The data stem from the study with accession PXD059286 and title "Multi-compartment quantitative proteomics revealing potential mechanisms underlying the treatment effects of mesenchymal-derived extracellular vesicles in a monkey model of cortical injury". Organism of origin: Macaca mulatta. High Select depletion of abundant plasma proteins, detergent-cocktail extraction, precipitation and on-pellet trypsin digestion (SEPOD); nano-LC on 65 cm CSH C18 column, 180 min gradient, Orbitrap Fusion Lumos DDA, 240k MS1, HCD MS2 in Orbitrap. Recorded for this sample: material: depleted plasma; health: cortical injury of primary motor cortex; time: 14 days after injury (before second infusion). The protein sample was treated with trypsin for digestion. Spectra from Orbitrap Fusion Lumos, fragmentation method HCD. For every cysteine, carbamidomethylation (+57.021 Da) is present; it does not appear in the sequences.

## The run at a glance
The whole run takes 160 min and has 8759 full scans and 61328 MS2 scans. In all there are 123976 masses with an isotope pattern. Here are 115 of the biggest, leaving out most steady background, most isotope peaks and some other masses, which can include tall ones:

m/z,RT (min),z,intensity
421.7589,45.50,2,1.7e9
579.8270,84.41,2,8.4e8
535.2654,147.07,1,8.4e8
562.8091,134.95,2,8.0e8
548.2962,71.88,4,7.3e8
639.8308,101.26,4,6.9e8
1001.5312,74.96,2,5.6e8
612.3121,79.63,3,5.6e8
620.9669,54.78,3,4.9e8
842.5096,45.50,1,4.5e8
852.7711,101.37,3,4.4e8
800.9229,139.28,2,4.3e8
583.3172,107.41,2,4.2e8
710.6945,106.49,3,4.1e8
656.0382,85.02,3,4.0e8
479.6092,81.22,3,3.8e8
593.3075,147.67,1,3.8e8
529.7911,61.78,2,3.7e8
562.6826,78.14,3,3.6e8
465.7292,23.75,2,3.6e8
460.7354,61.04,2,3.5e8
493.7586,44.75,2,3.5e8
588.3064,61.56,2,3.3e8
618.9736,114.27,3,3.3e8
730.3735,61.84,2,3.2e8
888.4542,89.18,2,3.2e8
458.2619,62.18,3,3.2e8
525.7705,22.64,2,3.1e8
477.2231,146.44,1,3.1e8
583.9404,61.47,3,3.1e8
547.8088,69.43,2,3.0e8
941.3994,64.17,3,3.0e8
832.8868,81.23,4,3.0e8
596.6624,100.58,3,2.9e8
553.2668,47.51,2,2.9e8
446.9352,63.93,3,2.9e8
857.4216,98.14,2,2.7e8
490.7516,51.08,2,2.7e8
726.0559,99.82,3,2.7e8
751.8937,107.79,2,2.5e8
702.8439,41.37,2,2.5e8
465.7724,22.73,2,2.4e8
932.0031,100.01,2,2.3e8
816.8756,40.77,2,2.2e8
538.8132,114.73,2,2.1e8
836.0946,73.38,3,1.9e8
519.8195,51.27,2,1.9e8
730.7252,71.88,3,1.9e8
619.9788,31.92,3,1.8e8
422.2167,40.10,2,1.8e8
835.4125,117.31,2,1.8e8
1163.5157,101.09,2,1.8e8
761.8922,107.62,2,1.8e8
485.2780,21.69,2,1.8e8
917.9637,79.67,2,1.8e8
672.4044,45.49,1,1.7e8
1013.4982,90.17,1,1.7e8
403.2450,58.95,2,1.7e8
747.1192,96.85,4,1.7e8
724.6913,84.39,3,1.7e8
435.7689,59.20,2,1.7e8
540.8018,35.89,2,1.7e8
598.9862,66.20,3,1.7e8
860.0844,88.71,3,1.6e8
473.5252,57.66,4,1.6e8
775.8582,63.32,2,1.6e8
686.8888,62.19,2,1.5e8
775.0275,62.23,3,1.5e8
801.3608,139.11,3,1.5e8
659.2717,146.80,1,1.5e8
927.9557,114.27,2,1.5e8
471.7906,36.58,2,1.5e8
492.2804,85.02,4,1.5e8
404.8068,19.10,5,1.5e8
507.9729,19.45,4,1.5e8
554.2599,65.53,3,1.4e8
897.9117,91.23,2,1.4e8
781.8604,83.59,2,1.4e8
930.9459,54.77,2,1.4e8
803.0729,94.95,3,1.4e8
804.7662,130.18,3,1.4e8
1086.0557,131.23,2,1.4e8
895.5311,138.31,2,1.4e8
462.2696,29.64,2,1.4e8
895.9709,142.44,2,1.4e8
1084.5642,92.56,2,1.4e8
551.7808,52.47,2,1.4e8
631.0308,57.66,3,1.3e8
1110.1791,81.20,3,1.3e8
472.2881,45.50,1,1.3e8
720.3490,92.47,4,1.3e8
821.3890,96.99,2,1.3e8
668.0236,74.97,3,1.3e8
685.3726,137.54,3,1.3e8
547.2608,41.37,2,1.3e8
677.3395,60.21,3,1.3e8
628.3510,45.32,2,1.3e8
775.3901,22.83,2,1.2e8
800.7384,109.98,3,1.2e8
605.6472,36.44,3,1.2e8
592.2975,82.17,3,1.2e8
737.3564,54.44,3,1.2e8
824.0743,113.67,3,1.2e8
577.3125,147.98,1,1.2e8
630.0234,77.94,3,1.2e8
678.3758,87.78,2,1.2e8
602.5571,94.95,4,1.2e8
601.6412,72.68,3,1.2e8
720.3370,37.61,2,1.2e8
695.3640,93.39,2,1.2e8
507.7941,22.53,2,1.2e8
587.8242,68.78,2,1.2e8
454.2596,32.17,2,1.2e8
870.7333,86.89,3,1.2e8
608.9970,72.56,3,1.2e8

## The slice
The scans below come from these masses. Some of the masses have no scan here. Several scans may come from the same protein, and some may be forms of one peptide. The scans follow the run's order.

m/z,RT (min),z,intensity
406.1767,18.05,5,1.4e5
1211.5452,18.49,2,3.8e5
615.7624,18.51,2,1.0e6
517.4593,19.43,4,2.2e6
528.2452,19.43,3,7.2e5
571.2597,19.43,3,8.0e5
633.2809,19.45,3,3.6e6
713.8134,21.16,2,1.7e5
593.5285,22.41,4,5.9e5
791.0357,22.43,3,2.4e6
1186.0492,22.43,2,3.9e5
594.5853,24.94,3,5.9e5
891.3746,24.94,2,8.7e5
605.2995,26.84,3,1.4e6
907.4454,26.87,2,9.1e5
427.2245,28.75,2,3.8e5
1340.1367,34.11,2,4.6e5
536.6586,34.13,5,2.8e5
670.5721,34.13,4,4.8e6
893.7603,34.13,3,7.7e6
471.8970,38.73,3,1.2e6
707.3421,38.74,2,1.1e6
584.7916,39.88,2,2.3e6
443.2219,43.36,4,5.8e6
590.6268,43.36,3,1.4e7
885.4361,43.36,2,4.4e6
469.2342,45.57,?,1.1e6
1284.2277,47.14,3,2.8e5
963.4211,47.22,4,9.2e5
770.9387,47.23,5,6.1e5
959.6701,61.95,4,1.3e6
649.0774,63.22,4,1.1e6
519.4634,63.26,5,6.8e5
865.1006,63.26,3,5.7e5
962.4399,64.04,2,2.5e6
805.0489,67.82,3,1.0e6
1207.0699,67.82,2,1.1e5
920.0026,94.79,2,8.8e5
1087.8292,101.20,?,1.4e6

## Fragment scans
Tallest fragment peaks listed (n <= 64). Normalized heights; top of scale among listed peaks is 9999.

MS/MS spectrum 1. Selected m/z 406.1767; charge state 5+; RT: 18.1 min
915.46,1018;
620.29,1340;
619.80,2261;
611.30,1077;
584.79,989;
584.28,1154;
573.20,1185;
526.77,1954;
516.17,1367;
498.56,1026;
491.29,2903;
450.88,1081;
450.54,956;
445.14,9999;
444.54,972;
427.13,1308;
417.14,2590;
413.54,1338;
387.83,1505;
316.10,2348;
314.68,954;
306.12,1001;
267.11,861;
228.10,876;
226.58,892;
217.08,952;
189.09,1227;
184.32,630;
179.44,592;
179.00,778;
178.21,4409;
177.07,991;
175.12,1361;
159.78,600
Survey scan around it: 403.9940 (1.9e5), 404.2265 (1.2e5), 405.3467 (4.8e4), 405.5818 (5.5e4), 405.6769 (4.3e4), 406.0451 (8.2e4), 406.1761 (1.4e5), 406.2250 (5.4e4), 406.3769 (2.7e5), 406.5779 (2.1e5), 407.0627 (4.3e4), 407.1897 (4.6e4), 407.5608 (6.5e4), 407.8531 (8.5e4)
Fragment assignments: -
Peptide candidates: unknown

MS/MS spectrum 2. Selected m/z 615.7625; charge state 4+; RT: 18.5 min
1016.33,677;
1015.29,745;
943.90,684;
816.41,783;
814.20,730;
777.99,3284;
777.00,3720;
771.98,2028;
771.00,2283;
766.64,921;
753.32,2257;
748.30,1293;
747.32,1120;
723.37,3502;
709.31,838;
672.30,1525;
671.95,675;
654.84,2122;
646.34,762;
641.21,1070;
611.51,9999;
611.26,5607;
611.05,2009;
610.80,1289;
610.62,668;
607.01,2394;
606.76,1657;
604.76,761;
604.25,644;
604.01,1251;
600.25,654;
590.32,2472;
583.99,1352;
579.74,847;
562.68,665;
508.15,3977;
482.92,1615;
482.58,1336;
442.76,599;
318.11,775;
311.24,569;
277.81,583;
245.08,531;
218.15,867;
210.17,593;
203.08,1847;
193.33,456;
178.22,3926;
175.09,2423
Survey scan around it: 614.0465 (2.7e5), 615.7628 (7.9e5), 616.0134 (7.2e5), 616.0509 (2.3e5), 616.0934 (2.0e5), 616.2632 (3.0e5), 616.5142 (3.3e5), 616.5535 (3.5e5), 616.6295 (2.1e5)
Fragment assignments:
218.15: y2
442.76: y8^2
590.32: y11^2
654.84: y12^2
723.37: y13^2
482.58: y13^3
816.41: y15^2
753.32: y21^3
777.00: y22^3
203.08: b2
318.11: b3
1015.29: b10
641.21: b12^2
748.30: b21^3
771.98: b22^3
175.09: a2
611.26: precursor-18^4
611.51: precursor-17^4
482.92: y13^3+i
Peptide candidates:
1) MADEAGSEADHEGTHSTKRGHAK and a calcium ion in place of two protons (+37.947 Da), position not fixed by the fragments (possible, 40%)
2) another sequence or form (possible, 60%)
From: Fibrinogen alpha chain (FGA, F6UZ60), if the peptide is right

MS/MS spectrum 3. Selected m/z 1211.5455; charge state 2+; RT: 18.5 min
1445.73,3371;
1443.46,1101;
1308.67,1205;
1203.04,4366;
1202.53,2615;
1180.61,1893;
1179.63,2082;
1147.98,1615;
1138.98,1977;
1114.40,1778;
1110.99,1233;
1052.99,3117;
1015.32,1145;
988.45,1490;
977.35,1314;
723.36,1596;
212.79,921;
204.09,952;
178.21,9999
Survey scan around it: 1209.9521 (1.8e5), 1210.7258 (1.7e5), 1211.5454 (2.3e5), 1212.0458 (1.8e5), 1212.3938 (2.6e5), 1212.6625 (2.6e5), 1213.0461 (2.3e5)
Fragment assignments:
1179.63: y11
1308.67: y12
1445.73: y13
723.36: y13^2
988.45: y19^2
1052.99: y20^2
977.35: b10
1114.40: b11
1202.53: precursor-18^2
1203.04: precursor-17^2
Peptide candidates:
1) MADEAGSEADHEGTHSTKRGHAK (possible, 60%)
2) another sequence or form (possible, 40%)
From: Fibrinogen alpha chain (FGA, F6UZ60), if the peptide is right

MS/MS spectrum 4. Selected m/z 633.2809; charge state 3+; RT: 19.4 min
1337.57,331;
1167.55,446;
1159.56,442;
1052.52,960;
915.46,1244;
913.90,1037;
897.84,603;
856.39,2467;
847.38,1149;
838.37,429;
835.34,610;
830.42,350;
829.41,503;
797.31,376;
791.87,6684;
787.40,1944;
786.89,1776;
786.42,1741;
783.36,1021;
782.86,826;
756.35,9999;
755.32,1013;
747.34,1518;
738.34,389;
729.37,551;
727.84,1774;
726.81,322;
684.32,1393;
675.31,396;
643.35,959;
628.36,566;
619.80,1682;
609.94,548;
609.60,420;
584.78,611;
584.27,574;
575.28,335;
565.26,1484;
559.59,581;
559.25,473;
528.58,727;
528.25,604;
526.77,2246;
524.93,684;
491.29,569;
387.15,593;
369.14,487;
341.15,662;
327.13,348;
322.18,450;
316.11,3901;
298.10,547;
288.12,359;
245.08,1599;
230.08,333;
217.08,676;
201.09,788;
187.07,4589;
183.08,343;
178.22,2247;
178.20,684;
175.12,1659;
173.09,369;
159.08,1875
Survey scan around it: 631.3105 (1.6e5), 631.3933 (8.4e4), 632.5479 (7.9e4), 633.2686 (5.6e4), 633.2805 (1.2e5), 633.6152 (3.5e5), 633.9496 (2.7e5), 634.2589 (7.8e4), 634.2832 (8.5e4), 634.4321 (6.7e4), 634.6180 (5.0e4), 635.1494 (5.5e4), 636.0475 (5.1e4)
Fragment assignments:
175.12: y1
491.29: y4
628.36: y5
786.42: y7
915.46: y8
1052.52: y9
526.77: y9^2
1167.55: y10
584.27: y10^2
619.80: y11^2
684.32: y12^2
727.84: y13^2
756.35: y14^2
791.87: y15^2
528.25: y15^3
856.39: y16^2
913.90: y17^2
187.07: b2
316.11: b3
387.15: b4
675.31: y12-18^2
747.34: y14-18^2
782.86: y15-18^2
783.36: y15-17^2
847.38: y16-18^2
298.10: b3-18
369.14: b4-18
159.08: a2
288.12: a3
173.09: internal-EA-28
183.08: internal-EA-18
201.09: internal-EA
217.08: internal-SE
245.08: internal-DE
528.58: y15^3+i
584.78: y10^2+i
Peptide candidates:
1) ADEAGSEADHEGTHSTKR (confident, 99%)
From: Fibrinogen alpha chain (FGA, F6UZ60)

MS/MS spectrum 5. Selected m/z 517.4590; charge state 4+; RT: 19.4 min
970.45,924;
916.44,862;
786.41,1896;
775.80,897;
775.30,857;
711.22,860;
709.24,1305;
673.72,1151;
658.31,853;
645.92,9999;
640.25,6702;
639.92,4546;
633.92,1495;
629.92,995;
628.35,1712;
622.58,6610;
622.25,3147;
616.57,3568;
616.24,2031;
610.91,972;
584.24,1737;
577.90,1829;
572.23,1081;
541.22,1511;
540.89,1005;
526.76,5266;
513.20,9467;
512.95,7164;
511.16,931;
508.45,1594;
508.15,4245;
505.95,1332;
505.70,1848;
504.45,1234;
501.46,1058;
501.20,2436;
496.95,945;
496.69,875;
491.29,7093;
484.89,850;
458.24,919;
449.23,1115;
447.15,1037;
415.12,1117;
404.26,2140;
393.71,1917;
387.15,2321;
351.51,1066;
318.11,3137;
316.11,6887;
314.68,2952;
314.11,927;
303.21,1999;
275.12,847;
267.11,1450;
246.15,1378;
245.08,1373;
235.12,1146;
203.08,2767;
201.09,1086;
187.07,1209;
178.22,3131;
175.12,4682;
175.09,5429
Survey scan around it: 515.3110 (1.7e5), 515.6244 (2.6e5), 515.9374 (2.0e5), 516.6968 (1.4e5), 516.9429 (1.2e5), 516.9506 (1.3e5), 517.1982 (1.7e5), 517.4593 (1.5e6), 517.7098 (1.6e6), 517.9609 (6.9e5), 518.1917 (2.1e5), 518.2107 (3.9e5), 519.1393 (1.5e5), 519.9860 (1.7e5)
Compared with scan 4, this peptide measures about 168.99 Da heavier. The two peak together, so the shorter may have broken off the longer in the ion source. Recurring here: scan 4's y1, y4, y5, y7 and y9^2.
Fragment assignments:
175.12: y1
303.21: y2
404.26: y3
491.29: y4
246.15: y4^2
628.35: y5
314.68: y5^2
786.41: y7
393.71: y7^2
458.24: y8^2
526.76: y9^2
351.51: y9^3
540.89: y15^3
622.25: y17^3
645.92: y18^3
203.08: b2
318.11: b3
447.15: b4
449.23: y8-18^2
711.22: b14-18^2
175.09: a2
512.95: precursor-18^4
513.20: precursor-17^4
187.07: internal-AD
201.09: internal-EA
245.08: internal-DE
267.11: internal-HE
316.11: internal-ADE
387.15: internal-ADEA
541.22: y15^3+i
622.58: y17^3+i
Peptide candidates:
1) MADEAGSEADHEGTHSTKR plus a calcium ion in place of two protons (+37.947 Da), site not determined (probable, 90%)
From: Fibrinogen alpha chain (FGA, F6UZ60)

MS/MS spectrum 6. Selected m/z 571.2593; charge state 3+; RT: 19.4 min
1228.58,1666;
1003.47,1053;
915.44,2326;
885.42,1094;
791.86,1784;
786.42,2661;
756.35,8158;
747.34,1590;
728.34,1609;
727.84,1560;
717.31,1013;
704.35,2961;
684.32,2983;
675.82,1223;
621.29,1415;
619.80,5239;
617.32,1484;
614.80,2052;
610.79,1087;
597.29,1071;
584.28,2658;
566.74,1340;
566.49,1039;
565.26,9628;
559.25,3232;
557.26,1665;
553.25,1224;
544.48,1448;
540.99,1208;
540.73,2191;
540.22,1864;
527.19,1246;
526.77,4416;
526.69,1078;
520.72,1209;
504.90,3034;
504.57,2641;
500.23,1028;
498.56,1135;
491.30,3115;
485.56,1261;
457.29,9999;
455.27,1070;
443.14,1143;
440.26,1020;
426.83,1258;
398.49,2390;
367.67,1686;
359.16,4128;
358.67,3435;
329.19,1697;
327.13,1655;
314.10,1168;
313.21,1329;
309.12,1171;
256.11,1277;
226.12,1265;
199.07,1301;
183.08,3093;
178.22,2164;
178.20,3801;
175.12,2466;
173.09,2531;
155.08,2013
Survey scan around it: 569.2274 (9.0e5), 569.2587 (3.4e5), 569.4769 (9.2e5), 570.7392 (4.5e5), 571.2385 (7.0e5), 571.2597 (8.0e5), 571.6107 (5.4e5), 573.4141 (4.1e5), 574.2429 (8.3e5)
Relative to scan 4, this peptide measures about 186.06 Da lighter. The two peak together, so the shorter may have broken off the longer in the ion source. The peaks in common include scan 4's y7, y9^2, y10^2, y11^2, y12^2, y13^2, y14^2 and y15^2.
Fragment assignments:
175.12: y1
491.30: y4
786.42: y7
526.77: y9^2
584.28: y10^2
619.80: y11^2
684.32: y12^2
727.84: y13^2
485.56: y13^3
756.35: y14^2
504.57: y14^3
791.86: y15^2
610.79: y11-18^2
747.34: y14-18^2
183.08: b2-18
327.13: b4-18
173.09: a2
565.26: precursor-18^3
504.90: y14^3+i
728.34: y13^2+i
Peptide candidates:
1) EAGSEADHEGTHSTKR (confident, 99%)
From: Fibrinogen alpha chain (FGA, F6UZ60)

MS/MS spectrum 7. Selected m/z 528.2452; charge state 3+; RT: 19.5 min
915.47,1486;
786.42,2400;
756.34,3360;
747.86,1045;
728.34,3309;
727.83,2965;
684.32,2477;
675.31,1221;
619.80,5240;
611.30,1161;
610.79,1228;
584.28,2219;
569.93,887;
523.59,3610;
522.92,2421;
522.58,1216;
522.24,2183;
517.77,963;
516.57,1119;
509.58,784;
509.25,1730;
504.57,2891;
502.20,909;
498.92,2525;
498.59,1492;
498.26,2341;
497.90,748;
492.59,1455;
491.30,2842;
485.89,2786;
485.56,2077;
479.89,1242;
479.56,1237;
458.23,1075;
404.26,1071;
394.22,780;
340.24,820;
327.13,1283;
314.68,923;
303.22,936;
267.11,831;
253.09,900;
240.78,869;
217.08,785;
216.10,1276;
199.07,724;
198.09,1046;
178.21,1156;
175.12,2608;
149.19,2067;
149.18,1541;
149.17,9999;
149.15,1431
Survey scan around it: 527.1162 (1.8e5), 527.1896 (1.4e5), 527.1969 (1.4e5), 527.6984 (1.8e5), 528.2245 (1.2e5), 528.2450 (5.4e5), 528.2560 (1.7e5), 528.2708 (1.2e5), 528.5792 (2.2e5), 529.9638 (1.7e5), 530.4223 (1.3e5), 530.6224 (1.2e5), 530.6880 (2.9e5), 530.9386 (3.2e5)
Relative to scan 6, the neutral mass is about 129.04 Da lighter. The two peak together, so the shorter may have broken off the longer in the ion source. Recurring here: that scan's y7, y10^2, y11^2, y12^2, y13^2, y13^3, y14^2 and y14^3.
Fragment assignments:
175.12: y1
303.22: y2
404.26: y3
491.30: y4
314.68: y5^2
786.42: y7
915.47: y8
458.23: y8^2
584.28: y10^2
619.80: y11^2
684.32: y12^2
727.83: y13^2
485.56: y13^3
756.34: y14^2
504.57: y14^3
216.10: b3
517.77: y9-18^2
610.79: y11-18^2
675.31: y12-18^2
198.09: b3-18
327.13: b4-18
522.24: precursor-18^3
485.89: y13^3+i
728.34: y13^2+i
Peptide candidates:
1) AGSEADHEGTHSTKR (confident, 99%)
From: Fibrinogen alpha chain (FGA, F6UZ60)

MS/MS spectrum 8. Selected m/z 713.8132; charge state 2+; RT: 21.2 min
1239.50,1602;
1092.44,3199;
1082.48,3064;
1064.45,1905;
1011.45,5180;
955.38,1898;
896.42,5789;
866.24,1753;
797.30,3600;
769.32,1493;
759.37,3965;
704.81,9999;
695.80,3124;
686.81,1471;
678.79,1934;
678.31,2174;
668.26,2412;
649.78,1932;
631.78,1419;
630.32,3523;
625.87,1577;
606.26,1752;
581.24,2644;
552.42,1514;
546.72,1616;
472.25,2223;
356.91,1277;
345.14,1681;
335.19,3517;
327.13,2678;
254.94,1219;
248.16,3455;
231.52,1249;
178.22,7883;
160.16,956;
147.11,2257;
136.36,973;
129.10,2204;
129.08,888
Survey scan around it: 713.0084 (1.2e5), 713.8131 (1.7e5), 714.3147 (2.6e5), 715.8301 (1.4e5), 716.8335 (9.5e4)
Against scan 7, this peptide measures about 156.10 Da lighter. Shifted by that mass: that scan's y2 to 147.11 (y1 here), y3 to 248.16 (y2 here), y4 to 335.19 (y3 here), y7 to 630.32 (y6 here), y8 to 759.37 (y7 here).
Fragment assignments:
147.11: y1
248.16: y2
335.19: y3
472.25: y4
630.32: y6
759.37: y7
896.42: y8
1011.45: y9
1082.48: y10
606.26: y11^2
649.78: y12^2
678.31: y13^2
345.14: b4
668.26: b7
797.30: b8
955.38: b10
1092.44: b11
546.72: b11^2
129.10: y1-18
327.13: b4-18
581.24: b12-18^2
704.81: precursor-18^2
Peptide candidates:
1) AGSEADHEGTHSTK (confident, 99%)
From: Fibrinogen alpha chain (FGA, F6UZ60)

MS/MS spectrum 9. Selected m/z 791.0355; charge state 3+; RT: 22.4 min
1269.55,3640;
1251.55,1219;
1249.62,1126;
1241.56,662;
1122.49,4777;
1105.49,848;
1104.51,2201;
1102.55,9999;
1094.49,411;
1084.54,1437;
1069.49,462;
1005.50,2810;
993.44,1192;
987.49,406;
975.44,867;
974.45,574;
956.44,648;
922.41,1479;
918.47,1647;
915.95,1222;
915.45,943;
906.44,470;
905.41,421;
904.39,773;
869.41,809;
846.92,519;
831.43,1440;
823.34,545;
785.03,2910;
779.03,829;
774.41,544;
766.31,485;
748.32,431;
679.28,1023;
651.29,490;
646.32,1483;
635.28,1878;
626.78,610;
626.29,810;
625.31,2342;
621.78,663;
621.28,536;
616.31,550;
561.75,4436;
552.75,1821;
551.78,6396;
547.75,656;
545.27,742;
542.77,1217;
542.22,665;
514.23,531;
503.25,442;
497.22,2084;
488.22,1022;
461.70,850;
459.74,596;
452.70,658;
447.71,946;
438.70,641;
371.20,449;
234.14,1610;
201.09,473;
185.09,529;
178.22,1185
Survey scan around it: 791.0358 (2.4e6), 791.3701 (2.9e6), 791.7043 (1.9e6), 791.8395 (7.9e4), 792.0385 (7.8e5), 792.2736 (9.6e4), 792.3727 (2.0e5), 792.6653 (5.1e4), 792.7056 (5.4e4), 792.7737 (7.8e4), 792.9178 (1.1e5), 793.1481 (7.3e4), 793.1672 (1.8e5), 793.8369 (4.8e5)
Fragment assignments:
234.14: y2
371.20: y3
545.27: y5
646.32: y6
774.41: y7
831.43: y8
918.47: y9
459.74: y9^2
1005.50: y10
503.25: y10^2
1102.55: y11
551.78: y11^2
1249.62: y12
625.31: y12^2
846.92: y17^2
915.45: y18^2
542.22: b5
679.28: b6
766.31: b7
823.34: b8
922.41: b9
461.70: b9^2
993.44: b10
497.22: b10^2
1122.49: b11
561.75: b11^2
1269.55: b12
635.28: b12^2
1069.49: b21^2
987.49: y10-18
1084.54: y11-18
542.77: y11-18^2
616.31: y12-18^2
906.44: y18-18^2
904.39: b9-18
452.70: b9-18^2
488.22: b10-18^2
552.75: b11-18^2
1251.55: b12-18
905.41: b18-17^2
514.23: a5
651.29: a6
1094.49: a11
1241.56: a12
785.03: precursor-18^3
185.09: internal-PS
201.09: internal-AE
915.95: y18^2+i
Peptide candidates:
1) ETSSHHSGVAEFPSSGKTSSHSK (confident, 99%)
From: Fibrinogen alpha chain (FGA, F6UZ60)

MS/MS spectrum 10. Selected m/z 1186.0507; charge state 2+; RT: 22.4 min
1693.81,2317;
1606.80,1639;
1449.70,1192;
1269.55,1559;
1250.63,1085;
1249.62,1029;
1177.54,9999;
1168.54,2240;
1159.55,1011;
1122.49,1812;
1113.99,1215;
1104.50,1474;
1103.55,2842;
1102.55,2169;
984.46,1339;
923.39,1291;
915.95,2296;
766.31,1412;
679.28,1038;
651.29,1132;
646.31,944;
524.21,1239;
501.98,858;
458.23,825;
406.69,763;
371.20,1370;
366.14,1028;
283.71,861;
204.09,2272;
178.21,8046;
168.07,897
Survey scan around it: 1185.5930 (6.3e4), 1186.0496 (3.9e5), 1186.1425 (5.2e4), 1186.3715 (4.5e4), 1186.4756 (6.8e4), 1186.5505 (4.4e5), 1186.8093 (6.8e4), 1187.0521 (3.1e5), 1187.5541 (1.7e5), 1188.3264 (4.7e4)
Same neutral mass as scan 9, in a different charge state and at about the same time. Recurring here: that scan's b6, b7, b11, b12, y3, y6, y11 and y12.
Fragment assignments:
371.20: y3
458.23: y4
646.31: y6
1102.55: y11
1249.62: y12
1449.70: y14
679.28: b6
766.31: b7
1122.49: b11
1269.55: b12
524.21: b5-18
1104.50: b22-17^2
1177.54: precursor-17^2
1103.55: y11+i
1250.63: y12+i
Peptide candidates:
1) ETSSHHSGVAEFPSSGKTSSHSK (probable, 90%)
From: Fibrinogen alpha chain (FGA, F6UZ60)

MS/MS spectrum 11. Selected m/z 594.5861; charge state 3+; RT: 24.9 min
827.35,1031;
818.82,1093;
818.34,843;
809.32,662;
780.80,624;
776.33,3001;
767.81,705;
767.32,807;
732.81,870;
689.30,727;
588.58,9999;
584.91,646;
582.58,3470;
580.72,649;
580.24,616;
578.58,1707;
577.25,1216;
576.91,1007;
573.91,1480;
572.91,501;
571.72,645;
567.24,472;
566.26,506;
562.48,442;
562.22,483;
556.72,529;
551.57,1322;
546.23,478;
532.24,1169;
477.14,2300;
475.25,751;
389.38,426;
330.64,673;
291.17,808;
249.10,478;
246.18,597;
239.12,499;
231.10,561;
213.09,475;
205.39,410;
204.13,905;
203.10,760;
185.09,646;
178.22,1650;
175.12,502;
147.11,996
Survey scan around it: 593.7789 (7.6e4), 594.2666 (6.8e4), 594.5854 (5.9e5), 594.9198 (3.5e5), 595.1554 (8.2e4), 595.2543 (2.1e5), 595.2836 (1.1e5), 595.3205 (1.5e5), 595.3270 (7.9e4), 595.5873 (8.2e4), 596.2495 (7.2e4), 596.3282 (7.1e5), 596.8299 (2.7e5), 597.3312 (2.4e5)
Fragment assignments:
147.11: y1
204.13: y2
291.17: y3
475.25: y5
689.30: y13^2
732.81: y14^2
776.33: y15^2
551.57: y16^3
231.10: b2
580.72: b11^2
767.32: y15-18^2
767.81: y15-17^2
213.09: b2-18
571.72: b11-18^2
780.80: b15-18^2
809.32: b16-18^2
203.10: a2
588.58: precursor-18^3
185.09: internal-PS
Peptide candidates:
1) ETSSHHSGVAEFPSSGK with a calcium ion in place of two protons (+37.947 Da); the site is not settled (probable, 90%)
From: Fibrinogen alpha chain (FGA, F6UZ60)

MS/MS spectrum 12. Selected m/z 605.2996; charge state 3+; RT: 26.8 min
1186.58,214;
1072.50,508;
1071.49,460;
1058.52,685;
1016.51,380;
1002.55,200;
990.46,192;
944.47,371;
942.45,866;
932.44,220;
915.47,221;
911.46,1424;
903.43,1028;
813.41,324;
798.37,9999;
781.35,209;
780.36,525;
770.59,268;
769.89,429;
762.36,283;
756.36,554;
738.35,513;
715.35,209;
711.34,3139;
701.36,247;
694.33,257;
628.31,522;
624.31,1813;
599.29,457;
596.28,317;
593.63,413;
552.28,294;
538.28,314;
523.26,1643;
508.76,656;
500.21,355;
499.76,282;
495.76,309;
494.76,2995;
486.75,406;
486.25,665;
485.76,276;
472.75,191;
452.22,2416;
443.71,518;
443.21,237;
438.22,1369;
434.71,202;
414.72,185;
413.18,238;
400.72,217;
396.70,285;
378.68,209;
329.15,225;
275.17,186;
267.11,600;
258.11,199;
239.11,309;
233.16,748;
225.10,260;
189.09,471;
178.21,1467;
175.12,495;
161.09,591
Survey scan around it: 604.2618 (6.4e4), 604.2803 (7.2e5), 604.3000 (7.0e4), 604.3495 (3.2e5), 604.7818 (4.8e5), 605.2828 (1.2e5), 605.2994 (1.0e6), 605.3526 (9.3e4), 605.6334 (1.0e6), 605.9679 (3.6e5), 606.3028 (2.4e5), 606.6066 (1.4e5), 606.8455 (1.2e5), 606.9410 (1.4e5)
Fragment assignments:
175.12: y1
452.22: y3
523.26: y4
624.31: y5
711.34: y6
798.37: y7
911.46: y8
1058.52: y9
1186.58: y10
701.36: y12^2
769.89: y13^2
813.41: y14^2
189.09: b2
413.18: b4
500.21: b5
628.31: b6
756.36: b7
378.68: b7^2
903.43: b8
1016.51: b9
508.76: b9^2
552.28: b10^2
694.33: y6-17
780.36: y7-18
781.35: y7-17
258.11: b3-18
738.35: b7-18
443.21: b8-18^2
443.71: b8-17^2
499.76: b9-18^2
161.09: a2
599.29: precursor-18^3
225.10: internal-SH
Peptide candidates:
1) TSSHSKQFISSTAYNR (confident, 99%)
From: Fibrinogen alpha chain (FGA, F6UZ60)

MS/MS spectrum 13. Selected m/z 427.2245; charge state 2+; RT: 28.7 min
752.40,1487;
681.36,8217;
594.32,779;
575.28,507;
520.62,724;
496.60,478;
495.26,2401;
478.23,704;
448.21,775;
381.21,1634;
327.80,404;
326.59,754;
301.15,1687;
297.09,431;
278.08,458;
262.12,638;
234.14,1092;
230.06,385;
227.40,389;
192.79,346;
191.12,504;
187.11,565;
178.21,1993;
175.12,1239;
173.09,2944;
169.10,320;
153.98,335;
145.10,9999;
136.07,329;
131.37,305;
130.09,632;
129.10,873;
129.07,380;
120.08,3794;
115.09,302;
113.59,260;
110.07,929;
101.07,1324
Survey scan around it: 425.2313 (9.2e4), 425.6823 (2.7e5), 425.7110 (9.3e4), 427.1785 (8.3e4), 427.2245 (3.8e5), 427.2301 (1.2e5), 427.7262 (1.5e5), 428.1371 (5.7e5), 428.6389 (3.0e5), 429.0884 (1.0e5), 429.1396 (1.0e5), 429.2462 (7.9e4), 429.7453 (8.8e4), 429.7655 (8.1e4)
Fragment assignments:
234.14: y2
381.21: y3
495.26: y4
594.32: y5
681.36: y6
752.40: y7
173.09: b2
129.10: y1-18
130.09: y1-17
478.23: y4-17
145.10: a2
169.10: internal-SV-18
187.11: internal-SV
262.12: internal-NF
301.15: internal-SVN
120.08: F immonium
Peptide candidates:
1) TASVNFSK (confident, 99%)
From: Inter-alpha-trypsin inhibitor heavy chain 4 (ITIH4, F7GAG4)

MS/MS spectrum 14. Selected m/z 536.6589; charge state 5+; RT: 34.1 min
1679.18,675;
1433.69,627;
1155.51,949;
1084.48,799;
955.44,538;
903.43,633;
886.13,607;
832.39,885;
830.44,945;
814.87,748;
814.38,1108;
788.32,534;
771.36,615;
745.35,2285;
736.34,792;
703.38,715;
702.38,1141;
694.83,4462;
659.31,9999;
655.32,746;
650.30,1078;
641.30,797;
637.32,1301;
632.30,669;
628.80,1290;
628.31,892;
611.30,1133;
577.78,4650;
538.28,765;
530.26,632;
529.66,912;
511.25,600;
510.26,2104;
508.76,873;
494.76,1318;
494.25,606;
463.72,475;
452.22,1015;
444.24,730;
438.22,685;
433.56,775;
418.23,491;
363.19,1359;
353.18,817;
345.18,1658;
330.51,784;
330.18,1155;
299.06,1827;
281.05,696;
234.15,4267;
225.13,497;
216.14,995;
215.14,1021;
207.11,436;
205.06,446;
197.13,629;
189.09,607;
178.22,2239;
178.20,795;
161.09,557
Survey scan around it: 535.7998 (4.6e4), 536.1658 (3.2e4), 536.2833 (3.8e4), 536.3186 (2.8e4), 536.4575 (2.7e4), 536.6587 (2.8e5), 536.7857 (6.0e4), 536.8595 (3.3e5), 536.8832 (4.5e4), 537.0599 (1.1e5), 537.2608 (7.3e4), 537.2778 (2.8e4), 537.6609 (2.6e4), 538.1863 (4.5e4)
Compared with scan 12, the neutral mass is about 865.38 Da heavier. Shared peaks include that scan's b2, b6, b8 and b9^2.
Fragment assignments:
234.15: y2
363.19: y3
510.26: y4
611.30: y5
577.78: y10^2
659.31: y11^2
694.83: y12^2
745.35: y13^2
832.39: y15^2
189.09: b2
628.31: b6
903.43: b8
452.22: b8^2
508.76: b9^2
216.14: y2-18
345.18: y3-18
650.30: y11-18^2
736.34: y13-18^2
637.32: b12-18^2
161.09: a2
Peptide candidates:
1) TSSHSKQFISSTAYNREGSTFESK (confident, 99%)
From: Fibrinogen alpha chain (FGA, F6UZ60)

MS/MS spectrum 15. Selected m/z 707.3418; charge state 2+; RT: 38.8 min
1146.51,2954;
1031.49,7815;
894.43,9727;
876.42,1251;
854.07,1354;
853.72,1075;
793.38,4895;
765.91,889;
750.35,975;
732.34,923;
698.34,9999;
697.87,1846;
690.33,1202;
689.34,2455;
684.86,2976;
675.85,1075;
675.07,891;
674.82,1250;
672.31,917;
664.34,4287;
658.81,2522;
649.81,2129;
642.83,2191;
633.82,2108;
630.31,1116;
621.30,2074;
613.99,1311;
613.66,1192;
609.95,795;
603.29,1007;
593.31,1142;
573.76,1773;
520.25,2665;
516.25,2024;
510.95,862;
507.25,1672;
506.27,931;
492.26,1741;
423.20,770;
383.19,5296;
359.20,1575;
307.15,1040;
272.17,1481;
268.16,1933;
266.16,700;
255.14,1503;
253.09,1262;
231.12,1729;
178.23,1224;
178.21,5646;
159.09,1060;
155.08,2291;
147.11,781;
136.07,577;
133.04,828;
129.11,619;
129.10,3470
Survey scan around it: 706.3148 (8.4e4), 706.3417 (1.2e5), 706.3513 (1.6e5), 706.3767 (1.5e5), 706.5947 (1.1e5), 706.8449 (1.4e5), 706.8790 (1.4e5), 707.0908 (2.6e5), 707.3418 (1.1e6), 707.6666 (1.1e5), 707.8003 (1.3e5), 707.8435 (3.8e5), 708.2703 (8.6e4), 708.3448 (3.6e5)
Fragment assignments:
272.17: y2
359.20: y3
506.27: y4
593.31: y5
664.34: y6
793.38: y7
894.43: y8
1031.49: y9
516.25: y9^2
1146.51: y10
573.76: y10^2
630.31: y11^2
658.81: y12^2
155.08: b2
268.16: b3
383.19: b4
520.25: b5
621.30: b6
750.35: b7
255.14: y2-17
876.42: y8-18
507.25: y9-18^2
649.81: y12-18^2
603.29: b6-18
492.26: a5
698.34: precursor-18^2
253.09: internal-DH
423.20: internal-GLDH
Peptide candidates:
1) PGLDHTEASFSPR (confident, 99%)
From: Inter-alpha-trypsin inhibitor heavy chain 4 (ITIH4, F7GAG4)

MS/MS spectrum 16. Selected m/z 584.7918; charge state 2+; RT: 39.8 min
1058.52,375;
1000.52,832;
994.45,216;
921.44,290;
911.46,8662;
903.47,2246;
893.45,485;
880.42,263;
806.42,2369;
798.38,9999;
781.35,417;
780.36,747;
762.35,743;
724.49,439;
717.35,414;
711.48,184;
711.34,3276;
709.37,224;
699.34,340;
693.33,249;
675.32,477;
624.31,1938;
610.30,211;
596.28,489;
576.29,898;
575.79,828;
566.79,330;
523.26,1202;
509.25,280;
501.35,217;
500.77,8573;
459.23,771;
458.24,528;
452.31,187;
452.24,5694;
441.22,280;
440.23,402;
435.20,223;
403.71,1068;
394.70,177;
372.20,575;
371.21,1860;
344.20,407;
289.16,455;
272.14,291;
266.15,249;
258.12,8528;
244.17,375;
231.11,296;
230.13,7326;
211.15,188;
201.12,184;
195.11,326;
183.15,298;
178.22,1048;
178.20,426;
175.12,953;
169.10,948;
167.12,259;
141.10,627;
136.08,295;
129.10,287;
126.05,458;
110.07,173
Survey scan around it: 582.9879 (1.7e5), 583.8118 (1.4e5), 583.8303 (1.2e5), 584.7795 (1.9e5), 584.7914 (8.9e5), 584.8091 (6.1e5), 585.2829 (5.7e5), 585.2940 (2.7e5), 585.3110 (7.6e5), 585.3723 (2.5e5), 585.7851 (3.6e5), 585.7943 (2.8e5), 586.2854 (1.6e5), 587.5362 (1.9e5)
Fragment assignments: -
Peptide candidates: unassigned

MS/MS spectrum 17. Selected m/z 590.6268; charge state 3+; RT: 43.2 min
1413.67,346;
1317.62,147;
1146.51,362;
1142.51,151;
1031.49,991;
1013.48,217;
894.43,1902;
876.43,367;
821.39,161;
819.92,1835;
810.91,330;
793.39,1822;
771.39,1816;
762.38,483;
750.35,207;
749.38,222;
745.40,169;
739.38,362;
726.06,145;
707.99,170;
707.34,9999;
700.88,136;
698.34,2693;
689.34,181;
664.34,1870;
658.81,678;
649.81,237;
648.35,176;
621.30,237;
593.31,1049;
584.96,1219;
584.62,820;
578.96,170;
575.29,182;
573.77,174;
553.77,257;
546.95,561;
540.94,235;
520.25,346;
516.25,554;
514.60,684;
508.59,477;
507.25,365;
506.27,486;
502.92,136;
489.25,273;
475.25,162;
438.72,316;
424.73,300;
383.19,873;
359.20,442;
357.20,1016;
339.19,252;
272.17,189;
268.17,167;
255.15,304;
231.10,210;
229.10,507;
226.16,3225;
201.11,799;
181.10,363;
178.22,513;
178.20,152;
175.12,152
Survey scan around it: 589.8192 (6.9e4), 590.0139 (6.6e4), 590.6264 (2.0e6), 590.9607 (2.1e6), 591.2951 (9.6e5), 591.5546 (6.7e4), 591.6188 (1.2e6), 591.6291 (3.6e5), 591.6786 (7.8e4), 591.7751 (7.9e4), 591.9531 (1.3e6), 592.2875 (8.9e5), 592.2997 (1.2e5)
Relative to scan 15, this peptide measures about 356.19 Da heavier. The peaks in common include scan 15's y6, y7, y8, y9, y9^2, y10, y10^2 and y12^2. Shifted by that mass: scan 15's b4 to 739.38 (b7 here), b5 to 876.43 (b8 here).
Fragment assignments:
175.12: y1
272.17: y2
359.20: y3
506.27: y4
593.31: y5
664.34: y6
793.39: y7
894.43: y8
1031.49: y9
516.25: y9^2
1146.51: y10
573.77: y10^2
658.81: y12^2
1413.67: y13
707.34: y13^2
771.39: y14^2
514.60: y14^3
819.92: y15^2
546.95: y15^3
229.10: b2
357.20: b3
739.38: b7
876.43: b8
438.72: b8^2
489.25: b9^2
553.77: b10^2
255.15: y2-17
575.29: y5-18
1013.48: y9-18
507.25: y9-18^2
621.30: y11-18^2
649.81: y12-18^2
698.34: y13-18^2
762.38: y14-18^2
810.91: y15-18^2
339.19: b3-18
201.11: a2
584.62: precursor-18^3
584.96: precursor-17^3
226.16: internal-PK
231.10: internal-TE
268.17: internal-PGL
383.19: internal-PGLD
520.25: internal-PGLDH
Peptide candidates:
1) MPKPGLDHTEASFSPR (confident, 99%)
From: Inter-alpha-trypsin inhibitor heavy chain 4 (ITIH4, F7GAG4)

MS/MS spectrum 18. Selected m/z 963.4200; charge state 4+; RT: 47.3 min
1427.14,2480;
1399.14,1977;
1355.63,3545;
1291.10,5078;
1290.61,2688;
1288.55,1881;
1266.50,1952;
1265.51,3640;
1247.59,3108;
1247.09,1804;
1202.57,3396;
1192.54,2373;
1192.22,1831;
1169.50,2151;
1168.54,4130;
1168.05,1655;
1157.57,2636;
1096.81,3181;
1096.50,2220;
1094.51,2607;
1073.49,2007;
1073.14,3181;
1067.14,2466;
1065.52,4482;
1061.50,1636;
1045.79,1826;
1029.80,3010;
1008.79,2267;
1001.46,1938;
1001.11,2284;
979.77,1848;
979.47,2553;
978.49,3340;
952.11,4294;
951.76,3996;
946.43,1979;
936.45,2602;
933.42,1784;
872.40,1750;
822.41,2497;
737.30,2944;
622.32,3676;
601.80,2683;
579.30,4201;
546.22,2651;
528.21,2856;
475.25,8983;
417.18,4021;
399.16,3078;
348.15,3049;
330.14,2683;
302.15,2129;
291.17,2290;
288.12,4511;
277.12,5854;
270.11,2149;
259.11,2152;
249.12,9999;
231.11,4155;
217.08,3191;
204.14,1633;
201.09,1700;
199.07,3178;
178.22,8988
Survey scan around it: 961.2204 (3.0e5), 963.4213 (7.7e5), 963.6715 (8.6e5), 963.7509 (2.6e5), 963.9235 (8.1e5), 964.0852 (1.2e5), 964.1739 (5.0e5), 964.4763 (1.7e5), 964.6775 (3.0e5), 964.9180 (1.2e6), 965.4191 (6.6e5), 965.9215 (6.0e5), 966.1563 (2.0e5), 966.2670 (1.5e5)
Against scan 11, this peptide measures about 2068.91 Da heavier. Recurring here: that scan's y2, y3 and y5.
Fragment assignments:
204.14: y2
291.17: y3
475.25: y5
622.32: y6
822.41: y8
978.49: y10
1065.52: y11
1202.57: y12
601.80: y12^2
872.40: y17^2
936.45: y18^2
1094.51: y21^2
1168.05: y22^2
1247.09: y24^2
1290.61: y25^2
1427.14: y28^2
951.76: y28^3
1029.80: y30^3
1096.50: y32^3
277.12: b2
348.15: b3
1169.50: b22^2
259.11: b2-18
330.14: b3-18
417.18: b4-18
546.22: b5-18
249.12: a2
199.07: internal-SE-18
201.09: internal-EA
217.08: internal-SE
270.11: internal-ASE-18
288.12: internal-ASE
1247.59: y24^2+i
1291.10: y25^2+i
Peptide candidates:
1) EFASEAESM[Oxidation]GSESGTFTNTKETSSHHSGVAEFPSSGK (confident, 99%)
From: Fibrinogen alpha chain (FGA, F6UZ60)

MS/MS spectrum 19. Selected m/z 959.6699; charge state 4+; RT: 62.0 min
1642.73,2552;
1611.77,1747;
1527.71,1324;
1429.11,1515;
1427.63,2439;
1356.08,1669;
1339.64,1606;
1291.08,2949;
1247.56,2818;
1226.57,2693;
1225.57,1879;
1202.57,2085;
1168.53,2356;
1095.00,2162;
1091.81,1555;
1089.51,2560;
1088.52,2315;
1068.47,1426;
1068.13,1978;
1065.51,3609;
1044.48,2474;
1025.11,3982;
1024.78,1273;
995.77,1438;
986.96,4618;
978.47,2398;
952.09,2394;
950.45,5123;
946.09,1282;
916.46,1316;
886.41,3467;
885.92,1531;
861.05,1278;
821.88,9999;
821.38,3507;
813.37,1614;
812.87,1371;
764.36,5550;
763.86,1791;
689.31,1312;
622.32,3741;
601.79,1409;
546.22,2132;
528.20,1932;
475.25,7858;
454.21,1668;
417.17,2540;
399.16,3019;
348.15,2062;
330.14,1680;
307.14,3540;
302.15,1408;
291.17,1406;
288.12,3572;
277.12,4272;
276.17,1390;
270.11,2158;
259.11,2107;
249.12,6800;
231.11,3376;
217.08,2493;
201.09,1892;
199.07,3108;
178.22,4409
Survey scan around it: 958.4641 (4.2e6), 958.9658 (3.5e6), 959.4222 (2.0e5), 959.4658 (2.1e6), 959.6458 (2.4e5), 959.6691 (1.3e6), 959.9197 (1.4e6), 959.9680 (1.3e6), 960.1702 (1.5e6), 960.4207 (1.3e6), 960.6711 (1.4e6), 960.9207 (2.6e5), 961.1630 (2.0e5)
Against scan 18, the neutral mass is about 15.00 Da lighter. The peaks in common include that scan's b3, y3, y5, y6, y10, y11, y12 and y12^2. Moved by the same mass, divided by the ion's charge: that scan's y30^3 to 1024.78.
Fragment assignments:
291.17: y3
475.25: y5
622.32: y6
978.47: y10
1065.51: y11
1202.57: y12
601.79: y12^2
1339.64: y13
986.96: y19^2
1044.48: y20^2
1095.00: y21^2
1168.53: y22^2
1247.56: y24^2
1291.08: y25^2
861.05: y25^3
1427.63: y28^2
952.09: y28^3
995.77: y29^3
1024.78: y30^3
277.12: b2
348.15: b3
259.11: b2-18
330.14: b3-18
417.17: b4-18
546.22: b5-18
249.12: a2
199.07: internal-SE-18
201.09: internal-EA
217.08: internal-SE
270.11: internal-ASE-18
288.12: internal-ASE
1025.11: y30^3+i
Peptide candidates:
1) EFASEAESMGSESGTFTN[Deamidated]TKETSSHHSGVAEFPSSGK (probable, 95%)
From: Fibrinogen alpha chain (FGA, F6UZ60)

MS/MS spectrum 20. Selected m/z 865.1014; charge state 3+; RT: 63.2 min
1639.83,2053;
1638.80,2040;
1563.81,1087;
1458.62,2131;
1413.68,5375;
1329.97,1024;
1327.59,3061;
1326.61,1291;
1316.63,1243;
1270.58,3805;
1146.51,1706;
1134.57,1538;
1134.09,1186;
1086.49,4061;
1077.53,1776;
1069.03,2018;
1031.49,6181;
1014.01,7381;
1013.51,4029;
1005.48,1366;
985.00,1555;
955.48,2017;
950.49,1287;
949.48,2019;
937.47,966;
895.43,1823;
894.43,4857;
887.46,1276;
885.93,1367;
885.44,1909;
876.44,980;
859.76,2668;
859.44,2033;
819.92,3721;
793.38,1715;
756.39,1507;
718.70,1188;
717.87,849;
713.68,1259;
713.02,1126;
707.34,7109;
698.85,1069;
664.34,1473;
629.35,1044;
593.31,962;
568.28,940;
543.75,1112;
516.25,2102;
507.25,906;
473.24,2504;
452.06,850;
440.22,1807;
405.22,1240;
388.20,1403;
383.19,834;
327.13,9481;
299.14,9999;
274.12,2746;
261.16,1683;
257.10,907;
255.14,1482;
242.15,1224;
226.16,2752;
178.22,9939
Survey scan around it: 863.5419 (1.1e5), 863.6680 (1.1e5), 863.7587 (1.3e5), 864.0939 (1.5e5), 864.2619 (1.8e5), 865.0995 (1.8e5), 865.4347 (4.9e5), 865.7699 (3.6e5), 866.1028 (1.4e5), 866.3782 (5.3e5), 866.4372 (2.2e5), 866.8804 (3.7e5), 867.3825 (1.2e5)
Relative to scan 17, the neutral mass is about 823.42 Da heavier. The peaks in common include that scan's y7, y8, y9, y9^2, y10, y13, y13^2 and y15^2.
Fragment assignments:
593.31: y5
664.34: y6
793.38: y7
894.43: y8
1031.49: y9
516.25: y9^2
1146.51: y10
1316.63: y12
1413.68: y13
707.34: y13^2
1638.80: y15
819.92: y15^2
885.44: y16^2
949.48: y17^2
985.00: y18^2
1013.51: y19^2
1077.53: y20^2
718.70: y20^3
1134.09: y21^2
756.39: y21^3
327.13: b2
440.22: b3
568.28: b4
955.48: b8
255.14: y2-17
507.25: y9-18^2
876.44: y16-18^2
1069.03: y20-17^2
937.47: b8-18
299.14: a2
859.44: precursor-17^3
226.16: internal-PK
242.15: internal-LQ
383.19: internal-PGLD
388.20: internal-GAKM
405.22: internal-YLQ
1014.01: y19^2+i
Peptide candidates:
1) YYLQGAKMPKPGLDHTEASFSPR (confident, 99%)
From: Inter-alpha-trypsin inhibitor heavy chain 4 (ITIH4, F7GAG4)

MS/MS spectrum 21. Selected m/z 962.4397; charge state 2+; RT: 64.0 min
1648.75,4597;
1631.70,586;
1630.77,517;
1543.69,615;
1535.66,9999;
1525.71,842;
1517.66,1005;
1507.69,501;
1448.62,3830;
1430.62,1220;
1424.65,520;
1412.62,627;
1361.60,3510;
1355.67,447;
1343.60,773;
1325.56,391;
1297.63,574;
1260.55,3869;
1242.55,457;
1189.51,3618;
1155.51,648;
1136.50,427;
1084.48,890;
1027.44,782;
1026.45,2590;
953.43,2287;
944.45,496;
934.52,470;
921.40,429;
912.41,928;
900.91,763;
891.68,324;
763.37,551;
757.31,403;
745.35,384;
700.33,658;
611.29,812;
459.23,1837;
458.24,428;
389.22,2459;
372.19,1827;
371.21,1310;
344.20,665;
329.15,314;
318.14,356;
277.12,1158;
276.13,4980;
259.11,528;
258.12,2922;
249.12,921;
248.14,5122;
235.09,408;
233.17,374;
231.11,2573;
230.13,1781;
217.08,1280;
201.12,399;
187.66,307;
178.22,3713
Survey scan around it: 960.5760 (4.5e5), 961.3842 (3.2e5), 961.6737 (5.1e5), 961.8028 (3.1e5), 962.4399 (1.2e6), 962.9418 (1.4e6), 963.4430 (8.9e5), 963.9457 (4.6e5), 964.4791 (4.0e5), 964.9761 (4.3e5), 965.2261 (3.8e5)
Fragment assignments:
235.09: y2
912.41: y8
1026.45: y9
1189.51: y10
1260.55: y11
1361.60: y12
1448.62: y13
1535.66: y14
1648.75: y15
276.13: b2
389.22: b3
1297.63: b11
217.08: y2-18
1242.55: y11-18
1430.62: y13-18
1517.66: y14-18
258.12: b2-18
259.11: b2-17
371.21: b3-18
372.19: b3-17
458.24: b4-18
459.23: b4-17
1424.65: b13-17
1525.71: b14-17
900.91: b16-18^2
248.14: a2
953.43: precursor-18^2
201.12: internal-IS
231.11: internal-TF-18
249.12: internal-TF
277.12: internal-FE
Peptide candidates:
1) QFISSTAYNREGSTFES (confident, 99%)
From: Fibrinogen alpha chain (FGA, F6UZ60)

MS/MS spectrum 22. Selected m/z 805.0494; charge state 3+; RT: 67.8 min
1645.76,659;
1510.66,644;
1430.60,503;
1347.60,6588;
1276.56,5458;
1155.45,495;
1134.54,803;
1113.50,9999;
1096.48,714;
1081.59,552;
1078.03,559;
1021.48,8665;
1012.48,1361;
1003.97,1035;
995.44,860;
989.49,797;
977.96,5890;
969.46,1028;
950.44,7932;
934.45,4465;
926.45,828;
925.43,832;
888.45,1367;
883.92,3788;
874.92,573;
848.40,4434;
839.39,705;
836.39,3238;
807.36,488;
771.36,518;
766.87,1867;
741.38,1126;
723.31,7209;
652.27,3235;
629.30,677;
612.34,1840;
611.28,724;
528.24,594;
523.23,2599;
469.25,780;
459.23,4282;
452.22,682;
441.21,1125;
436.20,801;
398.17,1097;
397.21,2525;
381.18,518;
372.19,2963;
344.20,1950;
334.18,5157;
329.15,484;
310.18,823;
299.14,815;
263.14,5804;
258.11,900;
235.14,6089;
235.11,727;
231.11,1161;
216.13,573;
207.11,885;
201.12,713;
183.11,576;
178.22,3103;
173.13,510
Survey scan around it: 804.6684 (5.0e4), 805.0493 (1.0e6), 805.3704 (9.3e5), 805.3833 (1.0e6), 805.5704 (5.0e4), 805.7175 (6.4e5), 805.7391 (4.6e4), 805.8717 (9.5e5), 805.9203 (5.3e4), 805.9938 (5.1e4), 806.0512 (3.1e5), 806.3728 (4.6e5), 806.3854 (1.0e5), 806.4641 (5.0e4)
Fragment assignments:
310.18: y2
397.21: y3
612.34: y5
741.38: y6
888.45: y7
989.49: y8
766.87: y13^2
848.40: y14^2
883.92: y15^2
934.45: y16^2
977.96: y17^2
1021.48: y18^2
1078.03: y19^2
372.19: b3
459.23: b4
995.44: b9
839.39: y14-18^2
874.92: y15-18^2
925.43: y16-18^2
969.46: y17-17^2
1012.48: y18-18^2
441.21: b4-18
528.24: b5-18
629.30: b6-18
231.11: a2
344.20: a3
173.13: internal-IS-28
183.11: internal-IS-18
201.12: internal-IS
207.11: internal-AY-28
216.13: internal-SK
235.11: internal-AY
Peptide candidates:
1) [Gln->pyro-Glu]-QFISSTAYNREGSTFESKSYK (confident, 99%)
From: Fibrinogen alpha chain (FGA, F6UZ60)
Another precursor seems to contribute: VYAYYNLAESCTR/2 at m/z 805.37, with b2 263.14, b3 334.18, y3 436.20, y4 523.23, y5 652.27, y6 723.31, y7 836.39, y8 950.44, y9 1113.50, y10 1276.56, y11 1347.60, y12 1510.66

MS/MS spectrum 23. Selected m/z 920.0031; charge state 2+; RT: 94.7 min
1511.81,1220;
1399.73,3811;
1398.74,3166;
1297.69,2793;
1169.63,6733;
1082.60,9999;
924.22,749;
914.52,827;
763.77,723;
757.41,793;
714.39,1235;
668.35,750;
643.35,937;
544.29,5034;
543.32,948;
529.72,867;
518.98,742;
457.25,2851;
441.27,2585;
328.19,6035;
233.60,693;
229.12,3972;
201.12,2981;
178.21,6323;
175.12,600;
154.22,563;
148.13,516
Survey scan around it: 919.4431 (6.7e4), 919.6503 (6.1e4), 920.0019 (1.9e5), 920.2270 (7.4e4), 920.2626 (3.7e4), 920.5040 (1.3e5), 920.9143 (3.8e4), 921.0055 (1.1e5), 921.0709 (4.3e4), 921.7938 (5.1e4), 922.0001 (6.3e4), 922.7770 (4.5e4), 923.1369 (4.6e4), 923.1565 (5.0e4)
Fragment assignments:
175.12: y1
457.25: y4
544.29: y5
643.35: y6
714.39: y7
1082.60: y11
1169.63: y12
1297.69: y13
1398.74: y14
1511.81: y15
229.12: b2
328.19: b3
441.27: b4
757.41: b7
201.12: a2
Peptide candidates:
1) DIVLTQSPASLAVSPGQR (confident, 99%)
From: Immunglobulin light chain variable region (A0A0H4LHQ3)

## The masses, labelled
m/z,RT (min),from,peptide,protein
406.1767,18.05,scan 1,unlabelled,-
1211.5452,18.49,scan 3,MADEAGSEADHEGTHSTKRGHAK (uncertain),"FGA, if the peptide is right"
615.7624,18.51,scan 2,"MADEAGSEADHEGTHSTKRGHAK, carrying a calcium ion in place of two protons (+37.947 Da) at an undetermined site (only a guess)","FGA, if the peptide is right"
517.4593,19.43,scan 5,"MADEAGSEADHEGTHSTKR, carrying a calcium ion in place of two protons (+37.947 Da) at an undetermined site",FGA
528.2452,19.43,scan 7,AGSEADHEGTHSTKR,FGA
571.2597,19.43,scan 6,EAGSEADHEGTHSTKR,FGA
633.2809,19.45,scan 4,ADEAGSEADHEGTHSTKR,FGA
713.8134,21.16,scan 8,AGSEADHEGTHSTK,FGA
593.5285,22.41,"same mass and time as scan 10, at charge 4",ETSSHHSGVAEFPSSGKTSSHSK,FGA
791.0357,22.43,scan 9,ETSSHHSGVAEFPSSGKTSSHSK,FGA
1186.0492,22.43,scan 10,ETSSHHSGVAEFPSSGKTSSHSK,FGA
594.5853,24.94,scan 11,"ETSSHHSGVAEFPSSGK, carrying a calcium ion in place of two protons (+37.947 Da) at an undetermined site",FGA
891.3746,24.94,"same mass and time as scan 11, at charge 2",ETSSHHSGVAEFPSSGK with a calcium ion in place of two protons (+37.947 Da); the site is not settled,FGA
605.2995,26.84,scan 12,TSSHSKQFISSTAYNR,FGA
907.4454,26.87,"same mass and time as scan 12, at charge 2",TSSHSKQFISSTAYNR,FGA
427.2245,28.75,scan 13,TASVNFSK,ITIH4
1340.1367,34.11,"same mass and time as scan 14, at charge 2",TSSHSKQFISSTAYNREGSTFESK,FGA
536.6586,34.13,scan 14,TSSHSKQFISSTAYNREGSTFESK,FGA
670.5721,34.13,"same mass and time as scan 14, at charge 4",TSSHSKQFISSTAYNREGSTFESK,FGA
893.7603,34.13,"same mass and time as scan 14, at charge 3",TSSHSKQFISSTAYNREGSTFESK,FGA
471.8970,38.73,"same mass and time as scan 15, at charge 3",PGLDHTEASFSPR,ITIH4
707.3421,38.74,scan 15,PGLDHTEASFSPR,ITIH4
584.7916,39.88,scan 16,unlabelled,-
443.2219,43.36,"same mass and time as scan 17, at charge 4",MPKPGLDHTEASFSPR,ITIH4
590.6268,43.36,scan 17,MPKPGLDHTEASFSPR,ITIH4
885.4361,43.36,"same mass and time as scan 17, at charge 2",MPKPGLDHTEASFSPR,ITIH4
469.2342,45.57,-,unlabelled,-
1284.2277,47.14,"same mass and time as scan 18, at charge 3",EFASEAESM[Oxidation]GSESGTFTNTKETSSHHSGVAEFPSSGK,FGA
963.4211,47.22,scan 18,EFASEAESM[Oxidation]GSESGTFTNTKETSSHHSGVAEFPSSGK,FGA
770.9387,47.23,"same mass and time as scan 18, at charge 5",EFASEAESM[Oxidation]GSESGTFTNTKETSSHHSGVAEFPSSGK,FGA
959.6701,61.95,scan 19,EFASEAESMGSESGTFTN[Deamidated]TKETSSHHSGVAEFPSSGK,FGA
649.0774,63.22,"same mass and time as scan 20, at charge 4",YYLQGAKMPKPGLDHTEASFSPR,ITIH4
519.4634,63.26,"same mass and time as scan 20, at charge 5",YYLQGAKMPKPGLDHTEASFSPR,ITIH4
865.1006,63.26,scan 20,YYLQGAKMPKPGLDHTEASFSPR,ITIH4
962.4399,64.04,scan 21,QFISSTAYNREGSTFES,FGA
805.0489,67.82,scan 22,[Gln->pyro-Glu]-QFISSTAYNREGSTFESKSYK,FGA
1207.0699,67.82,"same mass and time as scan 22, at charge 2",[Gln->pyro-Glu]-QFISSTAYNREGSTFESKSYK,FGA
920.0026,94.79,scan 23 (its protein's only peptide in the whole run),DIVLTQSPASLAVSPGQR,Immunglobulin light chain variable region (A0A0H4LHQ3) (rests on one peptide)
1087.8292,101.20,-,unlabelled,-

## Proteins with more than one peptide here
- Scans 4, 5, 6, 7, 8, 9, 10, 11, 12, 14, 18, 19, 21 and 22: 12 peptides of Fibrinogen alpha chain (FGA, F6UZ60). These scans cover residues 601-683 of its 928 residues. Scans 2 and 3 may belong here too.
- Scans 13, 15, 17 and 20: 4 peptides of Inter-alpha-trypsin inhibitor heavy chain 4 (ITIH4, F7GAG4). These scans cover residues 627-649 and 658-665 of its 977 residues.